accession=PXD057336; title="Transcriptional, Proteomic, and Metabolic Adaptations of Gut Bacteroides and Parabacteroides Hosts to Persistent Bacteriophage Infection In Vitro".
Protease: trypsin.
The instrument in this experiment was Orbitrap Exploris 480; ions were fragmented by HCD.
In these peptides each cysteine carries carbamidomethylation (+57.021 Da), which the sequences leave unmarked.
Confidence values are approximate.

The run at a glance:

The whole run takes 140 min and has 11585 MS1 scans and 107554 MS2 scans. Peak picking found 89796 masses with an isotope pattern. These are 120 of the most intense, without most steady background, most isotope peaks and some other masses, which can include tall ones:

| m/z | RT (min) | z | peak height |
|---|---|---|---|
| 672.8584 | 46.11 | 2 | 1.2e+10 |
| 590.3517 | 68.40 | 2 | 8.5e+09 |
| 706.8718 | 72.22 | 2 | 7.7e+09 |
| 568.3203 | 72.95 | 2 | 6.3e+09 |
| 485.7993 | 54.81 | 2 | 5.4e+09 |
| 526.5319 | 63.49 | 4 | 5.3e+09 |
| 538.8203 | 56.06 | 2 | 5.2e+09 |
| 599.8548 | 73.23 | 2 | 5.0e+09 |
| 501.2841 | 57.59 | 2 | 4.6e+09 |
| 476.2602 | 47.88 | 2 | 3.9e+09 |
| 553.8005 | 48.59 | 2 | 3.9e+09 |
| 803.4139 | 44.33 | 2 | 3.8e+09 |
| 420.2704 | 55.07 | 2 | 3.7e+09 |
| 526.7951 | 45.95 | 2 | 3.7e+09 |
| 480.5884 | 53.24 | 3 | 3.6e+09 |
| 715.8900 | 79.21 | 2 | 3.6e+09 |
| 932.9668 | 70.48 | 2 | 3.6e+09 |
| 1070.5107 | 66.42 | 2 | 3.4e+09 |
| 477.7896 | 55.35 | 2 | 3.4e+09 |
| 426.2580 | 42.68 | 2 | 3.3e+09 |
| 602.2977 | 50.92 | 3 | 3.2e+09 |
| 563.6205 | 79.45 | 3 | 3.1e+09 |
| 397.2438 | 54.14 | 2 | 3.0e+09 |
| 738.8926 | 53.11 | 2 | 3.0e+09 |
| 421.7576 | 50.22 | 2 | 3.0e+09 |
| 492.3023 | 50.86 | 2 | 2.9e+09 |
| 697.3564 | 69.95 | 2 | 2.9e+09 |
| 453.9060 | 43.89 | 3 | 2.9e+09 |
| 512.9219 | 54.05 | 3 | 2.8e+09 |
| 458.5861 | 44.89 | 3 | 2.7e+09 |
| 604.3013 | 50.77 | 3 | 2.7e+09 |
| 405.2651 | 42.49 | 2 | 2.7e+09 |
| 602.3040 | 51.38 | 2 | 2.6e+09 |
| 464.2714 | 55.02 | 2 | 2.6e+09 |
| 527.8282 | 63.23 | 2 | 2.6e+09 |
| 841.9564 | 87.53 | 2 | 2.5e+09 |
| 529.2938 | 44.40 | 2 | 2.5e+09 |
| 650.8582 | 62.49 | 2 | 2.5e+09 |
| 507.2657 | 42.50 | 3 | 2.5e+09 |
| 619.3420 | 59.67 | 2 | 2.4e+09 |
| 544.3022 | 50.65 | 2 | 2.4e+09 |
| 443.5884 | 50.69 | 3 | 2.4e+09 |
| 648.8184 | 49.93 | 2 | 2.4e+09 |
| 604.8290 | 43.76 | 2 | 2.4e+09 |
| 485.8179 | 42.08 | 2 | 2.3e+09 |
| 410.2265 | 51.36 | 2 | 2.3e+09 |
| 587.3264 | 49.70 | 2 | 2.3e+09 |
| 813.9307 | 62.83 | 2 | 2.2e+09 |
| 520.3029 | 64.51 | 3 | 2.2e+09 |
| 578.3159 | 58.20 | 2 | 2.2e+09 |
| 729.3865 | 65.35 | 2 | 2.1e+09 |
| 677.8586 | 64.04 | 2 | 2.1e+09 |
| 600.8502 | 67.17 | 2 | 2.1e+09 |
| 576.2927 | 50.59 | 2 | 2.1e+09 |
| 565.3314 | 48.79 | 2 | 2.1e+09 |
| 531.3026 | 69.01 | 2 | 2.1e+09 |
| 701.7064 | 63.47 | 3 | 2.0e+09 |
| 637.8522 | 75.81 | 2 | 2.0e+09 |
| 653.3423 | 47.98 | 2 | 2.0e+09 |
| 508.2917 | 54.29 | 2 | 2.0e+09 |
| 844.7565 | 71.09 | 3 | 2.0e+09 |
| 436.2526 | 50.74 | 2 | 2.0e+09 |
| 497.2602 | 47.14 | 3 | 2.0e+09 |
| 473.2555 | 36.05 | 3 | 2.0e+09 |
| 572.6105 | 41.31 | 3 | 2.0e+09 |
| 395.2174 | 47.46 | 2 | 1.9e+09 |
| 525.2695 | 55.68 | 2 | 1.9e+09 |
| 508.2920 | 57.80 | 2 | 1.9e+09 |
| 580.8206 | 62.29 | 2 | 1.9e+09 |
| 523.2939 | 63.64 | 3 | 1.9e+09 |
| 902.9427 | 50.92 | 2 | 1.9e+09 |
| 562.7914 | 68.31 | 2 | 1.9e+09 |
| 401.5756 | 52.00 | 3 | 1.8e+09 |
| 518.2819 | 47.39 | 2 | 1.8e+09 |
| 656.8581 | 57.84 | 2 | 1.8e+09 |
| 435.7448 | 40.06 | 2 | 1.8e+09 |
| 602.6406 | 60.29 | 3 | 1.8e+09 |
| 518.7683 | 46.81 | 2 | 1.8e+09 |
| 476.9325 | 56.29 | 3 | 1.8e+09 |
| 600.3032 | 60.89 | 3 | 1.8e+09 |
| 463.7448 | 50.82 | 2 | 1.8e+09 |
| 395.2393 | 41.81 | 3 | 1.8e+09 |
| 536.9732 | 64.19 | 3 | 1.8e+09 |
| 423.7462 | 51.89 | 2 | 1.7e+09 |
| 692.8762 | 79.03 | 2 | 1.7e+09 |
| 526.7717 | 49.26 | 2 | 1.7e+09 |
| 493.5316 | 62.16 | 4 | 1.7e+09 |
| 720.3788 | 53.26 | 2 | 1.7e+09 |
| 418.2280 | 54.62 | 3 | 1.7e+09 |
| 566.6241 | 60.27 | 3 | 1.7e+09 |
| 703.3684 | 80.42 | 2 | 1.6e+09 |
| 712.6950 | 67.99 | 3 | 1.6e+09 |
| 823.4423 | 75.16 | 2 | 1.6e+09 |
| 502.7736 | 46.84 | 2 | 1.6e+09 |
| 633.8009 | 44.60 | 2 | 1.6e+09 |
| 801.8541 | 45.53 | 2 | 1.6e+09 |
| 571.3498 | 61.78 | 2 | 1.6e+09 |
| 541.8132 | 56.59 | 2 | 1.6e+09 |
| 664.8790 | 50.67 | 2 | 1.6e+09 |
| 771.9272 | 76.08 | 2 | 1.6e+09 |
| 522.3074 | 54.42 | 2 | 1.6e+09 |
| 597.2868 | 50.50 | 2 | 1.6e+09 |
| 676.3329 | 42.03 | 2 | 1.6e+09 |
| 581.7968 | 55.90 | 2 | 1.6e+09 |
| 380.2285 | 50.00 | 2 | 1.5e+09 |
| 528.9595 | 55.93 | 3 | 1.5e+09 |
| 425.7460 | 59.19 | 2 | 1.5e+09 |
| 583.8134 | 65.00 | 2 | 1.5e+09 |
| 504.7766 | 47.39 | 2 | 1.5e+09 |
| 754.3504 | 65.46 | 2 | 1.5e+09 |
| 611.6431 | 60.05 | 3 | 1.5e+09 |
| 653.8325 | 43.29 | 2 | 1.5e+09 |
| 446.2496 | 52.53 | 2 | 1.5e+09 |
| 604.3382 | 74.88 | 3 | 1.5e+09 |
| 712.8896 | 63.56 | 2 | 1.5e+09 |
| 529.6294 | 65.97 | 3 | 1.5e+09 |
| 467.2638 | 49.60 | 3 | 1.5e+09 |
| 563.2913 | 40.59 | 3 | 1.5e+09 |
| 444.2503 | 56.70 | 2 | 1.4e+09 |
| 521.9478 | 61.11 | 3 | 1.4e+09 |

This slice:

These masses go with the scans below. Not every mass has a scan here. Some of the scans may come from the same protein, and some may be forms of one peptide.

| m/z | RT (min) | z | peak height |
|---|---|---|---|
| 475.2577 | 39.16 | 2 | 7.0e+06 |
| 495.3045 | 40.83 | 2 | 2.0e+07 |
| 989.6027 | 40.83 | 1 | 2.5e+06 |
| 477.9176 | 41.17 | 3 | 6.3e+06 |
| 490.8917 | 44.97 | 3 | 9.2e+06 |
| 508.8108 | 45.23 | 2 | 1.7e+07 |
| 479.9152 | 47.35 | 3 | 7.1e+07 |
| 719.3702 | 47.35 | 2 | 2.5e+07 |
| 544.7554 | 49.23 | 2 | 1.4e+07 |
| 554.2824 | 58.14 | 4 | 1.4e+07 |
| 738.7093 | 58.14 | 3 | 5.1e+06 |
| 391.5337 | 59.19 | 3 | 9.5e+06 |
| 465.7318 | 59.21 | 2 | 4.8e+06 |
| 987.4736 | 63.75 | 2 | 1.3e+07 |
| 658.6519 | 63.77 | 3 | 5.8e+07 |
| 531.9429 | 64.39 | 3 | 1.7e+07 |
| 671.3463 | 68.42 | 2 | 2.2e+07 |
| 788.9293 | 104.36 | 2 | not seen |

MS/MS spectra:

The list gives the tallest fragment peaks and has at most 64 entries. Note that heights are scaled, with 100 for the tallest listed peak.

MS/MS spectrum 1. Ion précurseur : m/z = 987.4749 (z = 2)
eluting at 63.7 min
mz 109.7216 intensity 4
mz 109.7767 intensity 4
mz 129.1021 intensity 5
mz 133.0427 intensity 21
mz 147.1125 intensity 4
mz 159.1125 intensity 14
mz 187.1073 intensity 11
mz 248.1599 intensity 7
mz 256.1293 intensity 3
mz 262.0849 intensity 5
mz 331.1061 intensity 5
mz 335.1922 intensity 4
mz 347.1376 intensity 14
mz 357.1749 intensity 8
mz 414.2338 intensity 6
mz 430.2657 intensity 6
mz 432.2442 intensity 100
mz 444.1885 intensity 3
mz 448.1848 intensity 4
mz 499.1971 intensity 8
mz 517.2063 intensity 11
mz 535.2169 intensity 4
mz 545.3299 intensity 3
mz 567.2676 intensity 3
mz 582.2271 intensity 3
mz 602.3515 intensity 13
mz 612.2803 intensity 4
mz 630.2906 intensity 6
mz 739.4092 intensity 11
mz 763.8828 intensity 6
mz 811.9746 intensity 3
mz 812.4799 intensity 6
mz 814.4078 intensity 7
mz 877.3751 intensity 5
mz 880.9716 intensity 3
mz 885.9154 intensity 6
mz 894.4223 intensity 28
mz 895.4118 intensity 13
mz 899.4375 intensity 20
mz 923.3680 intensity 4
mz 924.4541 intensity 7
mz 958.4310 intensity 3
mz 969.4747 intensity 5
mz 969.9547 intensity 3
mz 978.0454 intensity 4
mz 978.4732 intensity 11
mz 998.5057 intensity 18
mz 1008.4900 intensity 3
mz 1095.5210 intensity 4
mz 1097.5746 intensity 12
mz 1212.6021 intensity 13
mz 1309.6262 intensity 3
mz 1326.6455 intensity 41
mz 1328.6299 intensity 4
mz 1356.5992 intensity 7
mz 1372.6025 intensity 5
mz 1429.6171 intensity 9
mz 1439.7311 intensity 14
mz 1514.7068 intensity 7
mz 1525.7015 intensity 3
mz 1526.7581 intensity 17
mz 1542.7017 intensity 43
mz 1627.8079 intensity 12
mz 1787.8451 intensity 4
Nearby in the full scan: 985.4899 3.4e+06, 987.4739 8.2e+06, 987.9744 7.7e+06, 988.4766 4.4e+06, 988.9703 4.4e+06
Assignments: 129.1021: y1-18; 133.0427: imm. C(cam); 147.1125: y1; 159.1125: a2; 187.1073: b2; 248.1599: y2; 262.0849: int CT; 335.1922: y3; 347.1376: b3; 414.2338: y4-18; 432.2442: y4; 448.1848: b4; 517.2063: b5-18; 535.2169: b5; 545.3299: y5; 602.3515: y6; 630.2906: b6-18; 739.4092: y7; 763.8828: y14^2+; 814.4078: y15^2+; 877.3751: b8; 885.9154: y16-17^2+; 894.4223: y16^2+; 899.4375: y8; 958.4310: b9-18; 978.4732: precursor-18^2+; 998.5057: y9; 1097.5746: y10; 1212.6021: y11; 1309.6262: y12-17; 1326.6455: y12; 1372.6025: b12; 1429.6171: b13; 1439.7311: y13; 1514.7068: a14; 1526.7581: y14; 1542.7017: b14; 1627.8079: y15; 1787.8451: y16
Top hit: SVCTSINDVVCHGIPSTK
Confidence: almost certain, 99%
Could also be: none found
Protein: Methionine aminopeptidase (map, A0AB37MCM7, Bacteroides intestinalis)

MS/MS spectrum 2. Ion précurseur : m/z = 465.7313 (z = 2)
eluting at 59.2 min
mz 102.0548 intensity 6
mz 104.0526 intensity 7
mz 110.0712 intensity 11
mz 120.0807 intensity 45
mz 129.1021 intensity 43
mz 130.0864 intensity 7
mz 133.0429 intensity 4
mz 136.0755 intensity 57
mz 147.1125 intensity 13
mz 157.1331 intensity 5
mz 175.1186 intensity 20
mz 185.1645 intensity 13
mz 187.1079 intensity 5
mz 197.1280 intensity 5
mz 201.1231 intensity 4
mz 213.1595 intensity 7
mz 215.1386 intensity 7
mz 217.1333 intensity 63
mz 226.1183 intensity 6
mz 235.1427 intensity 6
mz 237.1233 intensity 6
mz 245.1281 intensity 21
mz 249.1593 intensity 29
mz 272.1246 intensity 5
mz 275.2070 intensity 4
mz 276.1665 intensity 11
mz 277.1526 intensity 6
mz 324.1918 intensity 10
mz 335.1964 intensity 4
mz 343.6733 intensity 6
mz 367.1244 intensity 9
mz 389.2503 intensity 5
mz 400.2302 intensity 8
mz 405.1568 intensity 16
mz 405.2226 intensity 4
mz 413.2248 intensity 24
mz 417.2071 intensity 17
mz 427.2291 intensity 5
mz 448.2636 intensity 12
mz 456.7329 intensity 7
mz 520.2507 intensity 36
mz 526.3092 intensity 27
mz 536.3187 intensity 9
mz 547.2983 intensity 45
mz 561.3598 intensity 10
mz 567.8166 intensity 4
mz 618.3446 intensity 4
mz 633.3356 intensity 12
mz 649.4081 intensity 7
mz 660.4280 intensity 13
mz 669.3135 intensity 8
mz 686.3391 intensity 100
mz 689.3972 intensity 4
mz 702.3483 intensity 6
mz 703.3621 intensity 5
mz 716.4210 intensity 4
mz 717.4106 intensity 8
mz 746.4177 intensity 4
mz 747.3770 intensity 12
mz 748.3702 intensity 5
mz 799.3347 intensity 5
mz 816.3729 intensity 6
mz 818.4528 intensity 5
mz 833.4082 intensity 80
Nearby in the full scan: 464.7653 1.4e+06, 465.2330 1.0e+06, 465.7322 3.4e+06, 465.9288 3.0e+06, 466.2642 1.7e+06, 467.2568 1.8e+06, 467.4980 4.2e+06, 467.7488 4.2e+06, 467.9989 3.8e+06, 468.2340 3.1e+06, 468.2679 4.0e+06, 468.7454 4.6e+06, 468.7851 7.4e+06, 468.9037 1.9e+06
Assignments: 110.0712: imm. H; 120.0807: imm. F; 133.0429: imm. C(cam); 175.1186: y1; 217.1333: a2; 245.1281: b2; 276.1665: y2; 343.6733: y5^2+; 405.1568: b3; 413.2248: y3; 417.2071: y6^2+; 456.7329: precursor-18^2+; 526.3092: y4; 669.3135: y5-17; 686.3391: y5; 816.3729: y6-17; 833.4082: y6
Top hit: PFCIHTR
Confidence: almost certain, 99%
Could also be: none found
Protein: Creatininase family protein (DWW10_24110, A0A412XQX6, Bacteroides intestinalis)

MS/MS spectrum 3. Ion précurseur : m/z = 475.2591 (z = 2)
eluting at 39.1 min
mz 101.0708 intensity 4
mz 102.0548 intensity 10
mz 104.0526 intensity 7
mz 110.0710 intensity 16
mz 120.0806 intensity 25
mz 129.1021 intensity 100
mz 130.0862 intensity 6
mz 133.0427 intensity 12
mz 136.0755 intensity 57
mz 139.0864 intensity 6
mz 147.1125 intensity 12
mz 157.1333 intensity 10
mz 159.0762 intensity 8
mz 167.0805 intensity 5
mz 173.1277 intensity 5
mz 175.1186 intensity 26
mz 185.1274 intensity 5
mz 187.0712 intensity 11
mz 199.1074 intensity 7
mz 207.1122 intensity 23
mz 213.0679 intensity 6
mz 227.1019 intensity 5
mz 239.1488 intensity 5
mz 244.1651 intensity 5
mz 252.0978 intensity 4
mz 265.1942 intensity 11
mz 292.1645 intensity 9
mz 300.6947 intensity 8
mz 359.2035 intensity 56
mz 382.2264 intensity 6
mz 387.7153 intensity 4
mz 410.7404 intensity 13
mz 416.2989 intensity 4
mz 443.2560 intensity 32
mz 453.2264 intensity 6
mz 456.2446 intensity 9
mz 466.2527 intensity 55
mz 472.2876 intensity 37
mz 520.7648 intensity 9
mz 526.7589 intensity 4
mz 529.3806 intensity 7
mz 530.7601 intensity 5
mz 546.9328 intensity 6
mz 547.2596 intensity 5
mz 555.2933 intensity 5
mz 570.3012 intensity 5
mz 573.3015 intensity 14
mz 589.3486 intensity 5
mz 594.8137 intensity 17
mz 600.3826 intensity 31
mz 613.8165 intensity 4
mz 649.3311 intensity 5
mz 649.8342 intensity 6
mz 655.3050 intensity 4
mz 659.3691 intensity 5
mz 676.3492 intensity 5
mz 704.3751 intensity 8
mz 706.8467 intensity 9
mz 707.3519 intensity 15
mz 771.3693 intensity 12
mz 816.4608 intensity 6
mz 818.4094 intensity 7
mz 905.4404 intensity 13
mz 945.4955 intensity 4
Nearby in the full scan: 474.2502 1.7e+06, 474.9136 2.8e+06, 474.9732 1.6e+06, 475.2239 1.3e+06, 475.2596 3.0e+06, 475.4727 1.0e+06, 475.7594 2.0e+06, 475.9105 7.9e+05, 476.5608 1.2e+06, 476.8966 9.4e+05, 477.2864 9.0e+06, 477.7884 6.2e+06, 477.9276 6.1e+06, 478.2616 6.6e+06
Assignments: 102.0548: a1; 136.0755: imm. Y; 159.0762: a2; 175.1186: y1; 187.0712: b2; 300.6947: y5^2+; 359.2035: y3; 382.2264: y6^2+; 410.7404: y7^2+; 466.2527: precursor-18^2+; 472.2876: y4; 573.3015: b5-18; 600.3826: y5
Top hit: EGYKLPSR
Confidence: almost certain, 99%
Could also be: none found
Protein: Methionine aminopeptidase (map, A0AB37MCM7, Bacteroides intestinalis)

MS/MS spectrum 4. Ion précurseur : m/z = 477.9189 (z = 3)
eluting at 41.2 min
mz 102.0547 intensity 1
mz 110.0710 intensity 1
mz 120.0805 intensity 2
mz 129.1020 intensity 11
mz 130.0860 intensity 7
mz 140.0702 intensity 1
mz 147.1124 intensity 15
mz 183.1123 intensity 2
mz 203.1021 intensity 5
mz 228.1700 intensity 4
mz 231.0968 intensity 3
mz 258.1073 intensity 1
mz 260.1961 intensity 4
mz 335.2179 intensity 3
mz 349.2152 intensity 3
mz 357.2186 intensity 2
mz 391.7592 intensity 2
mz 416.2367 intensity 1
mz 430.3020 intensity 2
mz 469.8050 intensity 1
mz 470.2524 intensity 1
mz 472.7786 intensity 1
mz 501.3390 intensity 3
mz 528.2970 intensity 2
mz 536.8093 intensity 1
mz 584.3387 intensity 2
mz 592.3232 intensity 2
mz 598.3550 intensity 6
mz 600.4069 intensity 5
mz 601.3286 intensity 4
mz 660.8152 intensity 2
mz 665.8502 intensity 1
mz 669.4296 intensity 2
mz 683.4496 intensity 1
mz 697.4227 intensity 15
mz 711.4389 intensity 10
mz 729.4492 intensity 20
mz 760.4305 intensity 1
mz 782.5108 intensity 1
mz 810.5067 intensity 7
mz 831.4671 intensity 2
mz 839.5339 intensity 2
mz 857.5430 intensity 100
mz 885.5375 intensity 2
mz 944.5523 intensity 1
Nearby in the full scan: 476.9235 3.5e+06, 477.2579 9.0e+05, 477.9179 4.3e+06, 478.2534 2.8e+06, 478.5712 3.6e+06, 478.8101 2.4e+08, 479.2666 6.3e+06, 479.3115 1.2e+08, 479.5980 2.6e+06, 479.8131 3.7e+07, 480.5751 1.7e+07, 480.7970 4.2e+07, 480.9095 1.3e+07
Assignments: 102.0547: imm. E; 129.1020: y1-18; 130.0860: y1-17; 147.1124: y1; 203.1021: a2; 231.0968: b2; 416.2367: y8^2+; 472.7786: y9^2+; 528.2970: y10-17^2+; 536.8093: y10^2+; 592.3232: y11-18^2+; 601.3286: y11^2+; 665.8502: y12^2+; 760.4305: y7; 831.4671: y8; 944.5523: y9
Top hit: TEEQLAGIRESAK
Confidence: almost certain, 99%
Could also be: none found
Protein: Methionine aminopeptidase (map, A0AB37MCM7, Bacteroides intestinalis)

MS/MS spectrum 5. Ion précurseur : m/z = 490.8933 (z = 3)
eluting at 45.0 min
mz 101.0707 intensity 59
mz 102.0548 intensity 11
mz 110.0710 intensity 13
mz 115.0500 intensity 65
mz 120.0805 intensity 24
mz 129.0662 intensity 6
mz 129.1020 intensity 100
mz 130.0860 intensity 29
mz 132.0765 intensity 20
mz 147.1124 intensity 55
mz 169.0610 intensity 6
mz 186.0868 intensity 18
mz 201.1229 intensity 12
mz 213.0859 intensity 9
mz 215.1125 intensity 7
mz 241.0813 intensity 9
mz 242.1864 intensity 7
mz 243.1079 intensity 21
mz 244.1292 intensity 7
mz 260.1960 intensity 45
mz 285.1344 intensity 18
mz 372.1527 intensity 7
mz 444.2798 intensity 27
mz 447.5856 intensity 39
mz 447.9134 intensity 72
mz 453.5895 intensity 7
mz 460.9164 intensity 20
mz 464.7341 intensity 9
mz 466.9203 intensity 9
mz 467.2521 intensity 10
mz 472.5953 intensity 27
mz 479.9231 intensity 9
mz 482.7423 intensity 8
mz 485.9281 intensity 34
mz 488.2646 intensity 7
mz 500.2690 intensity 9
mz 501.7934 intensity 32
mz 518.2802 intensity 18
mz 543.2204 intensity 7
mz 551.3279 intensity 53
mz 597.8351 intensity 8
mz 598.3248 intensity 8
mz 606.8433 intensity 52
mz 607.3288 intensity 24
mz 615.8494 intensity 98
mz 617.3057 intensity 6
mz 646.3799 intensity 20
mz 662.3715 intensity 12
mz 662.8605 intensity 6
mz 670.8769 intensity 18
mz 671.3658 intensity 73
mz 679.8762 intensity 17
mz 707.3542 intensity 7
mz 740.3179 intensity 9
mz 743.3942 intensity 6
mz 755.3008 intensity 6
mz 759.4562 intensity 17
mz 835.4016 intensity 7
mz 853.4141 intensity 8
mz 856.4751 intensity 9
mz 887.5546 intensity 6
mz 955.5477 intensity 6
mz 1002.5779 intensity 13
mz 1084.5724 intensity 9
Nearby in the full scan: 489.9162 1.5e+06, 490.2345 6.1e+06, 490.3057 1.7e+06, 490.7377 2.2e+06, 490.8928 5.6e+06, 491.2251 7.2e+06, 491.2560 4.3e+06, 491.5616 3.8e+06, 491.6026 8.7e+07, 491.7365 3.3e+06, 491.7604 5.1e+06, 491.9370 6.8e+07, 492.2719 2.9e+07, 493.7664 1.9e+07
Assignments: 102.0548: imm. E; 110.0710: imm. H; 120.0805: imm. F; 129.1020: y1-18; 130.0860: y1-17; 147.1124: y1; 285.1344: b2; 464.7341: y8^2+; 488.2646: y4; 543.2204: b4; 617.3057: y5; 755.3008: b6
Top hit: FHEEPDVEHFGK
Confidence: highly likely, 90%
Could also be: none found
Protein: Methionine aminopeptidase (map, A0AB37MCM7, Bacteroides intestinalis)
Apparently also in the isolation window: GGQEVDKLKEELK, 3+, precursor 491.60. Ions: 115.0500: b2; 243.1079: b3; 260.1960: y2; 372.1527: b4; 518.2802: y4; 646.3799: y5; 887.5546: y7; 1002.5779: y8; 1084.5724: b10

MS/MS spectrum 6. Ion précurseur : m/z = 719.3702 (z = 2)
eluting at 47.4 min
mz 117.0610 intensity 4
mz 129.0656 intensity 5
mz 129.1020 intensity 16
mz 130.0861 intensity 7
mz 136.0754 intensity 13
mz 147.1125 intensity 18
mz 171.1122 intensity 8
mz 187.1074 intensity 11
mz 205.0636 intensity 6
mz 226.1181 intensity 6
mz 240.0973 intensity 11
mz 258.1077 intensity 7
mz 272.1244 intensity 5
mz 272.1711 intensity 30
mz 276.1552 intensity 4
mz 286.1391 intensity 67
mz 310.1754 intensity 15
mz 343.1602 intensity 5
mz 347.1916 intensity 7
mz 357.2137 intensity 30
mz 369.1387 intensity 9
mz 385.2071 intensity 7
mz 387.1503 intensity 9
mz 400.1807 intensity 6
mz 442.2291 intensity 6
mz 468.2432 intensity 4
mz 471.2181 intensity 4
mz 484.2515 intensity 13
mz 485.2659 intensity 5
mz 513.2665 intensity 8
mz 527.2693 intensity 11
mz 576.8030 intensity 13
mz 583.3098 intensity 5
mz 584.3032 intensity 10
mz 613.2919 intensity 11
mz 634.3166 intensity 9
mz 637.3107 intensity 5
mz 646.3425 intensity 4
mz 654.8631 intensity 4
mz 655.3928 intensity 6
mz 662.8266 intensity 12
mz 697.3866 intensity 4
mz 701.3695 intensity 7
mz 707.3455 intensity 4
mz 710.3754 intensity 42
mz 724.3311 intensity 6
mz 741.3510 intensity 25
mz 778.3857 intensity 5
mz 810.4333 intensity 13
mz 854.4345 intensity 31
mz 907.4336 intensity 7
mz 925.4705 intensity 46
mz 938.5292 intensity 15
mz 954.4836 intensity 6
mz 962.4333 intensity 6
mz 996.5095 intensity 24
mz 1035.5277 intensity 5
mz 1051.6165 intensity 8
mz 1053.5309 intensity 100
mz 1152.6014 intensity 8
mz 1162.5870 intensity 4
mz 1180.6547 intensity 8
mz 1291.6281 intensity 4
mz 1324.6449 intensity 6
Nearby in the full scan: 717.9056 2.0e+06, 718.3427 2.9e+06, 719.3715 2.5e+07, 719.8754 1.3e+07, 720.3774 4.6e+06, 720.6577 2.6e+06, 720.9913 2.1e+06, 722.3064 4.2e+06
Assignments: 129.0656: int GA; 129.1020: y1-18; 130.0861: y1-17; 147.1125: y1; 171.1122: b2; 272.1244: int GDV; 276.1552: y2; 286.1391: b3; 343.1602: int DVGA; 347.1916: y3; 357.2137: a4; 385.2071: b4; 442.2291: b5; 484.2515: y4; 513.2665: b6; 527.2693: y10^2+; 576.8030: y11^2+; 584.3032: b7; 613.2919: y5; 634.3166: y12^2+; 637.3107: b13-18^2+; 662.8266: y13^2+; 697.3866: b8; 724.3311: y6-17; 741.3510: y6; 854.4345: y7; 925.4705: y8; 954.4836: b10; 996.5095: y9; 1035.5277: y10-18; 1053.5309: y10; 1152.6014: y11; 1162.5870: b12; 1291.6281: b13; 1324.6449: y13
Top hit: LGDVGAAIQEHAEK
Confidence: almost certain, 99%
Could also be: none found
Protein: Methionine aminopeptidase (map, A0AB37MCM7, Bacteroides intestinalis)
Apparently also in the isolation window: EQEIKNISSVYK, 2+, precursor 719.38. Ions: 258.1077: b2; 310.1754: y2; 387.1503: b3; 583.3098: y5; 810.4333: y7; 938.5292: y8; 1051.6165: y9; 1180.6547: y10

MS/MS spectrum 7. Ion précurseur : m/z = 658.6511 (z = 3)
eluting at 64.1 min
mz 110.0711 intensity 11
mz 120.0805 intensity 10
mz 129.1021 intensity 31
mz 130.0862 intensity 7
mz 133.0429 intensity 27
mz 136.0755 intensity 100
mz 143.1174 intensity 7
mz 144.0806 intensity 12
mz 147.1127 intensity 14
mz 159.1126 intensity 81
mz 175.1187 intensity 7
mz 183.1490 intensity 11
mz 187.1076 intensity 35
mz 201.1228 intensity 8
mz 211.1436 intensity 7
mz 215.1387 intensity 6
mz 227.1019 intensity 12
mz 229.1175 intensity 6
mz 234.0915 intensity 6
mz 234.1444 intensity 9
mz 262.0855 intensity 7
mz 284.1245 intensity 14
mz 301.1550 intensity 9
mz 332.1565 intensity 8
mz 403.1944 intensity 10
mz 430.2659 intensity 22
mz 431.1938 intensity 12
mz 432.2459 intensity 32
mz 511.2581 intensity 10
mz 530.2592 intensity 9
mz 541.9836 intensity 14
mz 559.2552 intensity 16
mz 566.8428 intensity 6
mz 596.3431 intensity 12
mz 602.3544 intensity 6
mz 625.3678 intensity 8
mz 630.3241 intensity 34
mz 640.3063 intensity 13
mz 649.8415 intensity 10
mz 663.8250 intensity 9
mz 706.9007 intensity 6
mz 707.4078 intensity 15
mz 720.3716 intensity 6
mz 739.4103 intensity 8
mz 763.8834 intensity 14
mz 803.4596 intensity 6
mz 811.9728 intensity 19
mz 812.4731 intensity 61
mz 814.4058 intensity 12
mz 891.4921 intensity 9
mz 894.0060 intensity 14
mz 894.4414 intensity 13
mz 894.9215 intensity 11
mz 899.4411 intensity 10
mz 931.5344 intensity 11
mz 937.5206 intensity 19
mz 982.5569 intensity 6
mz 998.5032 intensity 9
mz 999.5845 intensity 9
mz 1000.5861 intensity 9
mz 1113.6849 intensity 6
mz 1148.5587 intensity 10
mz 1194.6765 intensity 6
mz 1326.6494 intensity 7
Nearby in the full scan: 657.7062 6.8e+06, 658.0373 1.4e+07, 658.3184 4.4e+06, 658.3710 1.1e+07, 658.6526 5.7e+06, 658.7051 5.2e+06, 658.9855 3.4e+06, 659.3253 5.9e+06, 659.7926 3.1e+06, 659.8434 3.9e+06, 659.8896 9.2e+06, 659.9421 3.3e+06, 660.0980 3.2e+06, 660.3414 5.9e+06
Same neutral mass as scan 1, in a different charge state and at about the same time. Recurring here: scan 1's y4, y6, y7, y8, y9, y12, y14^2+ and y15^2+.
Assignments: 110.0711: imm. H; 129.1021: y1-18; 130.0862: y1-17; 133.0429: imm. C(cam); 147.1127: y1; 159.1126: a2; 187.1076: b2; 432.2459: y4; 602.3544: y6; 663.8250: y12^2+; 720.3716: y13^2+; 739.4103: y7; 763.8834: y14^2+; 814.4058: y15^2+; 899.4411: y8; 998.5032: y9; 1326.6494: y12
Top hit: SVCTSINDVVCHGIPSTK
Confidence: almost certain, 99%
Could also be: none found
Protein: Methionine aminopeptidase (map, A0AB37MCM7, Bacteroides intestinalis)

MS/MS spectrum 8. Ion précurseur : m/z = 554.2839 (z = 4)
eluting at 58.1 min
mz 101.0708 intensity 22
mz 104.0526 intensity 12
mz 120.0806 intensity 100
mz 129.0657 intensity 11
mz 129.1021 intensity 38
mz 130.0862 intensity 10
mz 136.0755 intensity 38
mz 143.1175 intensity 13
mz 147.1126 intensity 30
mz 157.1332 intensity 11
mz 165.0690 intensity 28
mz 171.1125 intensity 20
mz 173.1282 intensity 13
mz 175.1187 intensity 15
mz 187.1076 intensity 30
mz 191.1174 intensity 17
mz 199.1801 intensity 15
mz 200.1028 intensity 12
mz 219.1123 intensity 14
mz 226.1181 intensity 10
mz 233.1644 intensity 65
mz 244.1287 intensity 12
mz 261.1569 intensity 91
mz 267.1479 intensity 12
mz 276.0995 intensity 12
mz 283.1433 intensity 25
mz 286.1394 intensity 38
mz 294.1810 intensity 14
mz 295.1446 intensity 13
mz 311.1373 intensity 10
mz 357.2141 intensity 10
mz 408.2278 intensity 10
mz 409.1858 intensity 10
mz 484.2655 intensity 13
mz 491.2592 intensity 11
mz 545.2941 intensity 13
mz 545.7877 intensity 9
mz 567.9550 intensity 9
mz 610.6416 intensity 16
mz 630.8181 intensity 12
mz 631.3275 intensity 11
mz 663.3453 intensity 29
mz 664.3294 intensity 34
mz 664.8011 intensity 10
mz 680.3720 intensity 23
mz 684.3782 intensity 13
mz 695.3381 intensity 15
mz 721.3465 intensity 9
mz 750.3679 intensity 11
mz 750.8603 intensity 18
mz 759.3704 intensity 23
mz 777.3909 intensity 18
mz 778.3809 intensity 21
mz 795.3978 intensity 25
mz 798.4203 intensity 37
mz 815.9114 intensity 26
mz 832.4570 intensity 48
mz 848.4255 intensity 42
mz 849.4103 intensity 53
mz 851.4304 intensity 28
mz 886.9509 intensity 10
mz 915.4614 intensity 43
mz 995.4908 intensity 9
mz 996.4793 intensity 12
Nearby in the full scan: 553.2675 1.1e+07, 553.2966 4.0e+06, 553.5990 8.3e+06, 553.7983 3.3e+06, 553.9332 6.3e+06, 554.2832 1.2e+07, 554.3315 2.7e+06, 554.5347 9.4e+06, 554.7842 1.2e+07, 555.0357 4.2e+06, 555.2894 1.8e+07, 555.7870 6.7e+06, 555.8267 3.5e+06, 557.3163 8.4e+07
Relative to scan 6, the neutral mass is about 776.38 Da heavier. Shared peaks include scan 6's b2 and b3. Moved by the same mass, divided by the ion's charge: that scan's y10^2+ to 915.4614 (y17^2+ here).
Assignments: 101.0708: imm. Q; 136.0755: imm. Y; 143.1175: a2; 171.1125: b2; 175.1187: y1; 200.1028: int GAA; 286.1394: b3; 567.9550: y15^3+; 610.6416: y17^3+; 630.8181: y11^2+; 663.3453: y6-17; 680.3720: y6; 695.3381: y12^2+; 750.3679: y13-18^2+; 750.8603: y13-17^2+; 759.3704: y13^2+; 777.3909: y7-18; 795.3978: y7; 815.9114: y14^2+; 851.4304: y15^2+; 886.9509: y16^2+; 915.4614: y17^2+
Top hit: LGDVGAAIQEHAEKN(+0.98)GYSVVR
Confidence: almost certain, 98%
Could also be: none found
Protein: Methionine aminopeptidase (map, A0AB37MCM7, Bacteroides intestinalis)

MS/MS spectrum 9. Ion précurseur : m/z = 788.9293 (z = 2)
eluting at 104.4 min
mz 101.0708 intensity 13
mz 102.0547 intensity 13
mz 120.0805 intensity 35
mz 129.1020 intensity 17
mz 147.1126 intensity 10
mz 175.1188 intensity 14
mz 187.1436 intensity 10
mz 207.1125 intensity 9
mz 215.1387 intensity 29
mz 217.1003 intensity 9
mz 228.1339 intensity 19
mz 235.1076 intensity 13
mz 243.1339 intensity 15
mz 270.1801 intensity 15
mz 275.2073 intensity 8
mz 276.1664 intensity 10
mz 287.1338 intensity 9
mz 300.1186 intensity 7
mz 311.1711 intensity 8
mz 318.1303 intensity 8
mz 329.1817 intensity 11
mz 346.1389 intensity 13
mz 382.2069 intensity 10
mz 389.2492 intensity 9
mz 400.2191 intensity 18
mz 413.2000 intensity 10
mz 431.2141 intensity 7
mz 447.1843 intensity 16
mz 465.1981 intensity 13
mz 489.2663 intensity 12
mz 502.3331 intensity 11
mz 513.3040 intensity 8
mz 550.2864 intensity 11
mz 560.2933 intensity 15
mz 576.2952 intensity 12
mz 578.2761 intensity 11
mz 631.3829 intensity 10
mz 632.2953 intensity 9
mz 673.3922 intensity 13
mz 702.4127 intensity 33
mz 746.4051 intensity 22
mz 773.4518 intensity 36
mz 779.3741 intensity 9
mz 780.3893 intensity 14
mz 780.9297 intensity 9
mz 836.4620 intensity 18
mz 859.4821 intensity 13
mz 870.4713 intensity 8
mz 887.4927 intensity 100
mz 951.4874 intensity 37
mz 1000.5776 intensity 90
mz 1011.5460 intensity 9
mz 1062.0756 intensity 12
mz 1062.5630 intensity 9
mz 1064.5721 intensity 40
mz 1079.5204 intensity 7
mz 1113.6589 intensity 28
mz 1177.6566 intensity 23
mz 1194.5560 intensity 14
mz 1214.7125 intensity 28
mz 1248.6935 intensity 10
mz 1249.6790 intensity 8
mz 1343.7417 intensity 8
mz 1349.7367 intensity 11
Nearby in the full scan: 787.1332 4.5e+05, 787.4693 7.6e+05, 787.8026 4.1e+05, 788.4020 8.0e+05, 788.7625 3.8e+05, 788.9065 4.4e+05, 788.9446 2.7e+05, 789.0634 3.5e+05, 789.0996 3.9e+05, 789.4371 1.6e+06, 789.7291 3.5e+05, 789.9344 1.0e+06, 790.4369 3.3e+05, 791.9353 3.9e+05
Assignments: 175.1188: y1; 228.1339: b2; 287.1338: int NTA; 311.1711: b3-18; 329.1817: b3; 382.2069: b4-18; 400.2191: b4; 513.3040: b5; 673.3922: y6; 836.4620: y7; 951.4874: y8; 1064.5721: y9; 1177.6566: y10; 1248.6935: y11; 1349.7367: y12
Top hit: INTALLDYISANIR
Confidence: highly likely, 90%
Could also be: none found
Protein: Methionine aminopeptidase (map, A0AB37MCM7, Bacteroides intestinalis)
Apparently also in the isolation window: FSETLLNAAELITR, 2+, precursor 789.43. Ions: 235.1076: b2; 276.1664: y2; 389.2492: y3; 465.1981: b4; 502.3331: y4; 702.4127: y6; 773.4518: y7; 887.4927: y8; 1000.5776: y9; 1113.6589: y10; 1214.7125: y11

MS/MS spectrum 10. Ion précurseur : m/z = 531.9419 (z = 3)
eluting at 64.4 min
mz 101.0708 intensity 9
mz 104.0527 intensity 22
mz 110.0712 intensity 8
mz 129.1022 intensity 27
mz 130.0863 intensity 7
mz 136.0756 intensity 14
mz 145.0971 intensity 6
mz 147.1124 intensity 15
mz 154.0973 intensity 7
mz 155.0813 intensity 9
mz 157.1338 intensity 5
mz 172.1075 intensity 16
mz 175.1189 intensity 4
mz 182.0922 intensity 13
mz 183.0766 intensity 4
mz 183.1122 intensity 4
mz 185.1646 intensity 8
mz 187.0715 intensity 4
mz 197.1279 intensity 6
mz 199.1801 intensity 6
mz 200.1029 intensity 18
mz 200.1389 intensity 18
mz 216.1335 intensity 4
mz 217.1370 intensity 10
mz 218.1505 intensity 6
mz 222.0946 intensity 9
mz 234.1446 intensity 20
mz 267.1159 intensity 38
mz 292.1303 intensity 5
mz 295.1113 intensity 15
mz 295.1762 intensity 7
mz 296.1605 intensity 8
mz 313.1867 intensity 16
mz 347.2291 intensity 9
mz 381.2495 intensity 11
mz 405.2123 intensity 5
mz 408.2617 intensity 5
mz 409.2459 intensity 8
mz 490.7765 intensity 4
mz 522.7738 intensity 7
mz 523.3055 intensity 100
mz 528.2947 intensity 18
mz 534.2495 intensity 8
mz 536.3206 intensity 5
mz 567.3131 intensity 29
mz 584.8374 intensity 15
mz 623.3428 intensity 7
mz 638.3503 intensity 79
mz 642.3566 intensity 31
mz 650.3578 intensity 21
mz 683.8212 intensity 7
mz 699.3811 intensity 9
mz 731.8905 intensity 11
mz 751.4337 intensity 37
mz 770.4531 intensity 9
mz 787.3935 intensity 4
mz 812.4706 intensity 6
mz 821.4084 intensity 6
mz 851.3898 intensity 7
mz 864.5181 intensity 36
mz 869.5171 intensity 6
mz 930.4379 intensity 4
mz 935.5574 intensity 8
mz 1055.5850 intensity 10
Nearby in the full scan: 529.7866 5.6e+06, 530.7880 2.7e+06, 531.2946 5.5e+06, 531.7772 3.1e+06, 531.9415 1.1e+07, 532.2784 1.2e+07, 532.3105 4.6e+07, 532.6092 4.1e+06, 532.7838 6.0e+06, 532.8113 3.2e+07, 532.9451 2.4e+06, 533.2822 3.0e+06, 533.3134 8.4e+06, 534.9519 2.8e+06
Assignments: 101.0708: imm. Q; 104.0527: imm. M; 136.0756: imm. Y; 175.1189: y1; 267.1159: a2; 295.1113: b2; 490.7765: y8-18^2+; 528.2947: y9^2+; 584.8374: y10^2+; 642.3566: y5; 650.3578: y11^2+; 731.8905: y12^2+; 770.4531: y6; 869.5171: y7; 1055.5850: y9
Top hit: MYMIGEVKPELQR
Confidence: almost certain, 99%
Could also be: none found
Protein: Methionine aminopeptidase (map, A0AB37MCM7, Bacteroides intestinalis)
Apparently also in the isolation window: QALIAGYLSK, 2+, precursor 532.31. Ions: 147.1124: y1; 200.1029: b2; 234.1446: y2; 313.1867: b3; 347.2291: y3; 567.3131: y5; 638.3503: y6; 751.4337: y7; 864.5181: y8; 935.5574: y9

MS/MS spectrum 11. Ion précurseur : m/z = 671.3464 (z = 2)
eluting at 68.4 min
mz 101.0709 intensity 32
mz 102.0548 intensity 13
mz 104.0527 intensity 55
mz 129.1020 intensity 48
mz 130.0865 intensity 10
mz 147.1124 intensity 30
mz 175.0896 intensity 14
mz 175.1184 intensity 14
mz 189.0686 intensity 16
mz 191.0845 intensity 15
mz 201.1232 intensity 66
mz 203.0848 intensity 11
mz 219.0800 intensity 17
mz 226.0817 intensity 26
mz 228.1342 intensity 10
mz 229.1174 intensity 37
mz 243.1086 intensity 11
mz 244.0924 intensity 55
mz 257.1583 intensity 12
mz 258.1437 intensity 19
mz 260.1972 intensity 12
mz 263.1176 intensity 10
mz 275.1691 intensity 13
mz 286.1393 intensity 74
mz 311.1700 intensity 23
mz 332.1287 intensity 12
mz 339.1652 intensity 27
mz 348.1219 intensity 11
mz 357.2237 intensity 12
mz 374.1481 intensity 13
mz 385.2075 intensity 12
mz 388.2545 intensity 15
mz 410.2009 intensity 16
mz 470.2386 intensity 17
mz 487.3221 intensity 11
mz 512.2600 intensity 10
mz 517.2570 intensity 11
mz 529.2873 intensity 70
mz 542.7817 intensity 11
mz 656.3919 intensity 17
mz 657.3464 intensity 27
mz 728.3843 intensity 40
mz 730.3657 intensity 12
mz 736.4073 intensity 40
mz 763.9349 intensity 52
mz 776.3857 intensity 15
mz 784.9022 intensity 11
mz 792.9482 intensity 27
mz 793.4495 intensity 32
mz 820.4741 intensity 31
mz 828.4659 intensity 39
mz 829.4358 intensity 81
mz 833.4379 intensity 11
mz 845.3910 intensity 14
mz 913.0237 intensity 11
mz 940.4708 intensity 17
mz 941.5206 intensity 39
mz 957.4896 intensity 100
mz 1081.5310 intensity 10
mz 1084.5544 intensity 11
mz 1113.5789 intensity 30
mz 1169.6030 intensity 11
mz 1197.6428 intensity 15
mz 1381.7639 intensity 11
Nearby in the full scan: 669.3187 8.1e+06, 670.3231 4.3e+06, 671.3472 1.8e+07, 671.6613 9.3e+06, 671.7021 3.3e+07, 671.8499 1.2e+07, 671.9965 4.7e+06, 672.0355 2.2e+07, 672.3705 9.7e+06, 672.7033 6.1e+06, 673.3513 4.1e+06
Assignments: 101.0709: imm. Q; 175.1184: y1; 201.1232: a2; 229.1174: b2; 258.1437: a3; 286.1393: b3; 385.2075: b4; 470.2386: y8-18^2+; 512.2600: y4-17; 529.2873: y4; 657.3464: y5; 728.3843: y6; 829.4358: y7; 940.4708: y8-17; 957.4896: y8; 1113.5789: y10
Top hit: DIGVQTAQPWAR
Confidence: almost certain, 99%
Could also be: none found
Protein: Methionine aminopeptidase (map, A0AB37MCM7, Bacteroides intestinalis)
Apparently also in the isolation window: M(+15.99)AELGTQLAHVDGGVPNMR, 3+, precursor 671.33. Ions: 219.0800: b2; 348.1219: b3; 517.2570: y4; 730.3657: y7; 845.3910: y8

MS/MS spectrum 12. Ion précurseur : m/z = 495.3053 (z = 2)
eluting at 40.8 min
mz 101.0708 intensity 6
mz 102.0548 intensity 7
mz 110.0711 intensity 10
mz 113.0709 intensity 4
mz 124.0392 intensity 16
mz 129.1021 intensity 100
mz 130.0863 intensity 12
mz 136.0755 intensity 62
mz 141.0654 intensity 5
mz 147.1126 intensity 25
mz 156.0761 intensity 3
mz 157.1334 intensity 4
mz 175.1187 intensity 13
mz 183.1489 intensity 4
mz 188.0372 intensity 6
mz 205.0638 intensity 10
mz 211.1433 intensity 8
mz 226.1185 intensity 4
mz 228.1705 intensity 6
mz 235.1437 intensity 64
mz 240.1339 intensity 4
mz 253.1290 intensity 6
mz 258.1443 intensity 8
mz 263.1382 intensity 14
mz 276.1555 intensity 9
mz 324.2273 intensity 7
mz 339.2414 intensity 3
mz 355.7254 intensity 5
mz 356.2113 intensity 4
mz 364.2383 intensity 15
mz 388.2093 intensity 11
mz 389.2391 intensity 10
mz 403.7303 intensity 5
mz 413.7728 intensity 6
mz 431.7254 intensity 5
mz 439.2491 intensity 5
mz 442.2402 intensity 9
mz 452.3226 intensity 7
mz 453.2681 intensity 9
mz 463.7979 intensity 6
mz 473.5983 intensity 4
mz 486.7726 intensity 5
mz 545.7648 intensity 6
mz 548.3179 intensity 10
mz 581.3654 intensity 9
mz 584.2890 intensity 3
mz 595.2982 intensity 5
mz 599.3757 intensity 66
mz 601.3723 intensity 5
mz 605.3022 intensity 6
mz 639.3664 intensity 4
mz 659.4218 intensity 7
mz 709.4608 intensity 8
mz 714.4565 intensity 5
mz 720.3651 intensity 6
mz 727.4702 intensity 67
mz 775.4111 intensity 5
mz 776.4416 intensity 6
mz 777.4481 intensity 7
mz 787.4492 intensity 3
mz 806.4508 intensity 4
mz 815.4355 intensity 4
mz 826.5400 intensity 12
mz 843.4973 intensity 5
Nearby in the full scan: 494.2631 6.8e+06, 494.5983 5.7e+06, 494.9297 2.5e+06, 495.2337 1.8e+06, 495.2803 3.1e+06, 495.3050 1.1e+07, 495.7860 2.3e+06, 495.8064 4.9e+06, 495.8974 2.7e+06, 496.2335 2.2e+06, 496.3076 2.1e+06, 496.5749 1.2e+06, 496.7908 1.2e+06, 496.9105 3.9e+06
Assignments: 102.0548: imm. E; 129.1021: y1-18; 130.0863: y1-17; 136.0755: imm. Y; 147.1126: y1; 183.1489: int PI-28; 211.1433: int PI; 228.1705: int VK; 235.1437: a2; 258.1443: y2-18; 263.1382: b2; 276.1555: y2; 324.2273: int PII; 339.2414: int KPI; 355.7254: y6-17^2+; 364.2383: y6^2+; 389.2391: y3; 413.7728: y7^2+; 452.3226: int KPII; 453.2681: int PIIE; 581.3654: y5-18; 599.3757: y5; 601.3723: b5; 709.4608: y6-18; 714.4565: b6; 727.4702: y6; 826.5400: y7; 843.4973: b7
Top hit: YVKPIIEK
Confidence: almost certain, 99%
Could also be: none found
Protein: Creatininase family protein (DWW10_24110, A0A412XQX6, Bacteroides intestinalis)

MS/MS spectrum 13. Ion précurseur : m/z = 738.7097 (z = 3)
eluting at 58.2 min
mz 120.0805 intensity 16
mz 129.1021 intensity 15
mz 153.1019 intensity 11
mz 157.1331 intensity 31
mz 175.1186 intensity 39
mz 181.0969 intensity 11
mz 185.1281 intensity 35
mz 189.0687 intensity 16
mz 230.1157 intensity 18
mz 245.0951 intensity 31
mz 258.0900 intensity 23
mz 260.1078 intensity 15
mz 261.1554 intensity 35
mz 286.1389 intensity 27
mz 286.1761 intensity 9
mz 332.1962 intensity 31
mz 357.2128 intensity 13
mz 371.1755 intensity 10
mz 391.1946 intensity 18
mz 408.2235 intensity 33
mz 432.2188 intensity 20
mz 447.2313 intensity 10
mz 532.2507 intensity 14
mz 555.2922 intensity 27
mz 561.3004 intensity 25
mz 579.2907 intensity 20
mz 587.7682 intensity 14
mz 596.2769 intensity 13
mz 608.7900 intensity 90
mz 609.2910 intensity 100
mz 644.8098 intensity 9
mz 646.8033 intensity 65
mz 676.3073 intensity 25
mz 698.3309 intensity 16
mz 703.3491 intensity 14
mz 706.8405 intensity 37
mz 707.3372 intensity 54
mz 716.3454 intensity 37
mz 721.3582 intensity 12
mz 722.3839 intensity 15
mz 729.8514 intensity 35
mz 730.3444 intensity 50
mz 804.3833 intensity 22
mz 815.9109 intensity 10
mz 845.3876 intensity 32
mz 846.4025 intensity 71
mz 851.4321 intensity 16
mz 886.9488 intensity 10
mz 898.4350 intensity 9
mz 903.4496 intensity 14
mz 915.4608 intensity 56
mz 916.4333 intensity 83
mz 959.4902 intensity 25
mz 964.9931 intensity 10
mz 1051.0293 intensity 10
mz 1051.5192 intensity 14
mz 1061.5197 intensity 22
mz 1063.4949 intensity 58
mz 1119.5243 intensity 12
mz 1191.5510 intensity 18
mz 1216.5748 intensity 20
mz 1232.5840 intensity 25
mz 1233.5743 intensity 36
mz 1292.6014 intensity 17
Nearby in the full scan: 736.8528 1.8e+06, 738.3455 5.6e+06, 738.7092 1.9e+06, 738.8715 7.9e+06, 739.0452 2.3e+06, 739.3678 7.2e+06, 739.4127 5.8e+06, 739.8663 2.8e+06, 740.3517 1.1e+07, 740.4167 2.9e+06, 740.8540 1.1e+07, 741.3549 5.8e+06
Assignments: 153.1019: b2-18; 175.1186: y1; 286.1389: b3; 815.9109: y14^2+; 851.4321: y15^2+; 886.9488: y16^2+; 915.4608: y17^2+; 964.9931: y18^2+
Top hit: LGDVGAAIQEHAEKN(+0.98)GYSVVR
Confidence: about even, 40%
Could also be: LGDVGAAIQ(+0.98)EHAEKNGYSVVR [less likely, 10%]
The peaks do not settle the modification site.
Protein: Methionine aminopeptidase (map, A0AB37MCM7, Bacteroides intestinalis), if the peptide is right

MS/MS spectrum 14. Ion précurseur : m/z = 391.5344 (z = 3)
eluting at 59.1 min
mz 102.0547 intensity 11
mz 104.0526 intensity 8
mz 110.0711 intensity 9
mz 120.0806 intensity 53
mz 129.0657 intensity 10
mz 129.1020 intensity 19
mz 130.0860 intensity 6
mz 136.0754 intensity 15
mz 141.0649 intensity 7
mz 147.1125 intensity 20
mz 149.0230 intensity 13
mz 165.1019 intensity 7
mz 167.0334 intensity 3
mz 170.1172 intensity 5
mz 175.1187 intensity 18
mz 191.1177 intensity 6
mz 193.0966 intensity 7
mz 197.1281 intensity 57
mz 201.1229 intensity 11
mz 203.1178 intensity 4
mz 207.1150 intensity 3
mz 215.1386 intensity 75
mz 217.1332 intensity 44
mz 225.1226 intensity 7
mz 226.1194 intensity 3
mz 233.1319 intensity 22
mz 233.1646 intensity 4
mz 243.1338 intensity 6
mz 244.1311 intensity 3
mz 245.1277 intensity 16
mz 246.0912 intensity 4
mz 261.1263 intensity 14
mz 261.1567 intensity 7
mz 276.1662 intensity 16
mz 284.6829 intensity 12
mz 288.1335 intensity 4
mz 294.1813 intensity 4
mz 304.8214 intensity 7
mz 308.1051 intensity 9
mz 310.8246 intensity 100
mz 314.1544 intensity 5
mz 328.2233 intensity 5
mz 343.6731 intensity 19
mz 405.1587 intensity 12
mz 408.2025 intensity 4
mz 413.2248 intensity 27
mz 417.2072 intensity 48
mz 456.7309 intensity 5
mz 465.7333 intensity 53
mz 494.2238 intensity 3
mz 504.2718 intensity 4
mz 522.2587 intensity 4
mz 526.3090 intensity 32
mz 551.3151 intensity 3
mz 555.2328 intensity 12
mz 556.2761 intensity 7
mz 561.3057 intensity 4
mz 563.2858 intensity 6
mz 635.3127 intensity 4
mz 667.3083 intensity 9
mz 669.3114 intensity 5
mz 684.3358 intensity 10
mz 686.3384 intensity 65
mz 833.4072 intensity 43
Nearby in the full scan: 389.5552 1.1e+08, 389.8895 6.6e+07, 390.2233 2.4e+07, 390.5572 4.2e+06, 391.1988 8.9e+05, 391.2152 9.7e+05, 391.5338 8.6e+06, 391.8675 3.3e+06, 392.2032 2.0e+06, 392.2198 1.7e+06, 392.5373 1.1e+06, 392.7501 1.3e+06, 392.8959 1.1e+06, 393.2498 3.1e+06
Relative to scan 2, the neutral mass is about 242.13 Da heavier. The two peak together, so the shorter may have broken off the longer in the ion source. Recurring here: that scan's y1, y2, y3, y4, y5, y5^2+, y6 and y6^2+.
Assignments: 102.0547: a1; 110.0711: imm. H; 120.0806: imm. F; 175.1187: y1; 207.1150: y3^2+; 215.1386: a2; 217.1332: int PF-28; 225.1226: b2-18; 243.1338: b2; 245.1277: int PF; 276.1662: y2; 308.1051: int FC; 310.8246: y7^3+; 343.6731: y5^2+; 405.1587: int PFC; 408.2025: y6-18^2+; 413.2248: y3; 417.2072: y6^2+; 456.7309: y7-18^2+; 465.7333: y7^2+; 526.3090: y4; 669.3114: y5-17; 686.3384: y5; 833.4072: y6
Top hit: ELPFCIHTR
Confidence: almost certain, 99%
Could also be: none found
Protein: Creatininase family protein (DWW10_24110, A0A412XQX6, Bacteroides intestinalis)

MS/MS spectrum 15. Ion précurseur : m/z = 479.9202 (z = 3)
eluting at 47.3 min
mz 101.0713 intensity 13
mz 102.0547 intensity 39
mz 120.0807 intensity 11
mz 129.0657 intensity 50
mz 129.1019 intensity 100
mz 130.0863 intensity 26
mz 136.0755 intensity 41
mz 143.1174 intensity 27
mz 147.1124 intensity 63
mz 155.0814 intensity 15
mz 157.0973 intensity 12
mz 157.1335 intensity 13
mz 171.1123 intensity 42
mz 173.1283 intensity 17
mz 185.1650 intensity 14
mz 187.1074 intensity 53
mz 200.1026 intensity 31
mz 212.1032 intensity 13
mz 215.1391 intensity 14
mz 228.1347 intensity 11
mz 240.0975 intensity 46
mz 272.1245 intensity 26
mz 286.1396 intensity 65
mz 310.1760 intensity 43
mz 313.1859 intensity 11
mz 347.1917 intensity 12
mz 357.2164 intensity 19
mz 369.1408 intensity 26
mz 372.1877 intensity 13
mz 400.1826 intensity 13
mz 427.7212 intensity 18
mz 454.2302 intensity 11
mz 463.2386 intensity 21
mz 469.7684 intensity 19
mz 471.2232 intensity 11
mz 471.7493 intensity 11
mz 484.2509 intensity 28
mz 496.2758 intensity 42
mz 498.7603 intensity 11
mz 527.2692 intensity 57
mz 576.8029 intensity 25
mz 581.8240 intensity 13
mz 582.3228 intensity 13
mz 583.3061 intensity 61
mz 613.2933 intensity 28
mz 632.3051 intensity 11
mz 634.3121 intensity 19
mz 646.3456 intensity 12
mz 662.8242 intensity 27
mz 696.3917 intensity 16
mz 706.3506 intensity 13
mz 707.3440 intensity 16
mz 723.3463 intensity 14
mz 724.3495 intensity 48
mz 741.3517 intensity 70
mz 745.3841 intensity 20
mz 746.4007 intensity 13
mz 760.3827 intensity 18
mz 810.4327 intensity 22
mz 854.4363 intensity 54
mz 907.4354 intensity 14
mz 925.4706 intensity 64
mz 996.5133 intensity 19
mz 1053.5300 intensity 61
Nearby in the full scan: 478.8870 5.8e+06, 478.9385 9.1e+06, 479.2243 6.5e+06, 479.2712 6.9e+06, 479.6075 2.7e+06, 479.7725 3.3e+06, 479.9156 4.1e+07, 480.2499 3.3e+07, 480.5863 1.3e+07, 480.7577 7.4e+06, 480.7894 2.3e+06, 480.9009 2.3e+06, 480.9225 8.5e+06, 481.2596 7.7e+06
The same neutral mass as scan 6, in a different charge state and at about the same time. Recurring here: that scan's y7, y8, y9, y10, y10^2+, y11^2+, y12^2+ and y13^2+.
Assignments: 101.0713: imm. Q; 102.0547: imm. E; 129.0657: int GA; 129.1019: y1-18; 130.0863: y1-17; 143.1174: a2; 147.1124: y1; 157.0973: int VG; 171.1123: b2; 200.1026: int GAA; 228.1347: int VGA; 272.1245: int GDV; 286.1396: b3; 313.1859: int AIQ; 347.1917: y3; 427.7212: y7^2+; 454.2302: y8-18^2+; 463.2386: y8^2+; 484.2509: y4; 498.7603: y9^2+; 527.2692: y10^2+; 576.8029: y11^2+; 613.2933: y5; 634.3121: y12^2+; 662.8242: y13^2+; 723.3463: y6-18; 741.3517: y6; 854.4363: y7; 925.4706: y8; 996.5133: y9; 1053.5300: y10
Top hit: LGDVGAAIQEHAEK
Confidence: highly likely, 90%
Could also be: none found
Protein: Methionine aminopeptidase (map, A0AB37MCM7, Bacteroides intestinalis)
Apparently also in the isolation window: EQEIKNISSVYK, 3+, precursor 479.92. Ions: 310.1760: y2; 496.2758: y4; 583.3061: y5; 696.3917: y6; 810.4327: y7

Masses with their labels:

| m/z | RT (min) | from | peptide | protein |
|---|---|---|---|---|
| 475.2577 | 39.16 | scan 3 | EGYKLPSR | map |
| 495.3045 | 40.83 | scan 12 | YVKPIIEK | Creatininase family protein (A0A412XQX6) |
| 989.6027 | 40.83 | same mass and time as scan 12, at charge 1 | YVKPIIEK | Creatininase family protein (A0A412XQX6) |
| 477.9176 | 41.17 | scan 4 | TEEQLAGIRESAK | map |
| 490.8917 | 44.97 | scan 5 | FHEEPDVEHFGK | map |
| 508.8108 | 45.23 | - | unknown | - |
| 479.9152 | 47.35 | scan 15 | LGDVGAAIQEHAEK | map |
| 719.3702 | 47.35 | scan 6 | LGDVGAAIQEHAEK | map |
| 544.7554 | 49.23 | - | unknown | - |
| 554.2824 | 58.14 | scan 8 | LGDVGAAIQEHAEKN(+0.98)GYSVVR | map |
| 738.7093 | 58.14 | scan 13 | LGDVGAAIQEHAEKN(+0.98)GYSVVR (only a guess) | map, if the peptide is right |
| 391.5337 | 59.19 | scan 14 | ELPFCIHTR | Creatininase family protein (A0A412XQX6) |
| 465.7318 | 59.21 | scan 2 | PFCIHTR | Creatininase family protein (A0A412XQX6) |
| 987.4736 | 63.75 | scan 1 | SVCTSINDVVCHGIPSTK | map |
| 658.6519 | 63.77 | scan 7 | SVCTSINDVVCHGIPSTK | map |
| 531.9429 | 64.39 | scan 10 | MYMIGEVKPELQR | map |
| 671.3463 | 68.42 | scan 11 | DIGVQTAQPWAR | map |
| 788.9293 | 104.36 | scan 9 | INTALLDYISANIR | map |

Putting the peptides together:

- Scans 1, 3, 4, 5, 6, 7, 8, 9, 10, 11 and 15: 9 peptides of Methionine aminopeptidase (map, A0AB37MCM7, Bacteroides intestinalis). These scans cover residues 29-36, 41-67, 101-118, 145-157, 167-199 and 210-221 of its 284 residues. Scan 13 may belong here too.
- Scans 2, 12 and 14: 3 peptides of Creatininase family protein (DWW10_24110, A0A412XQX6, Bacteroides intestinalis). These scans cover residues 83-91 and 232-239 of its 253 residues.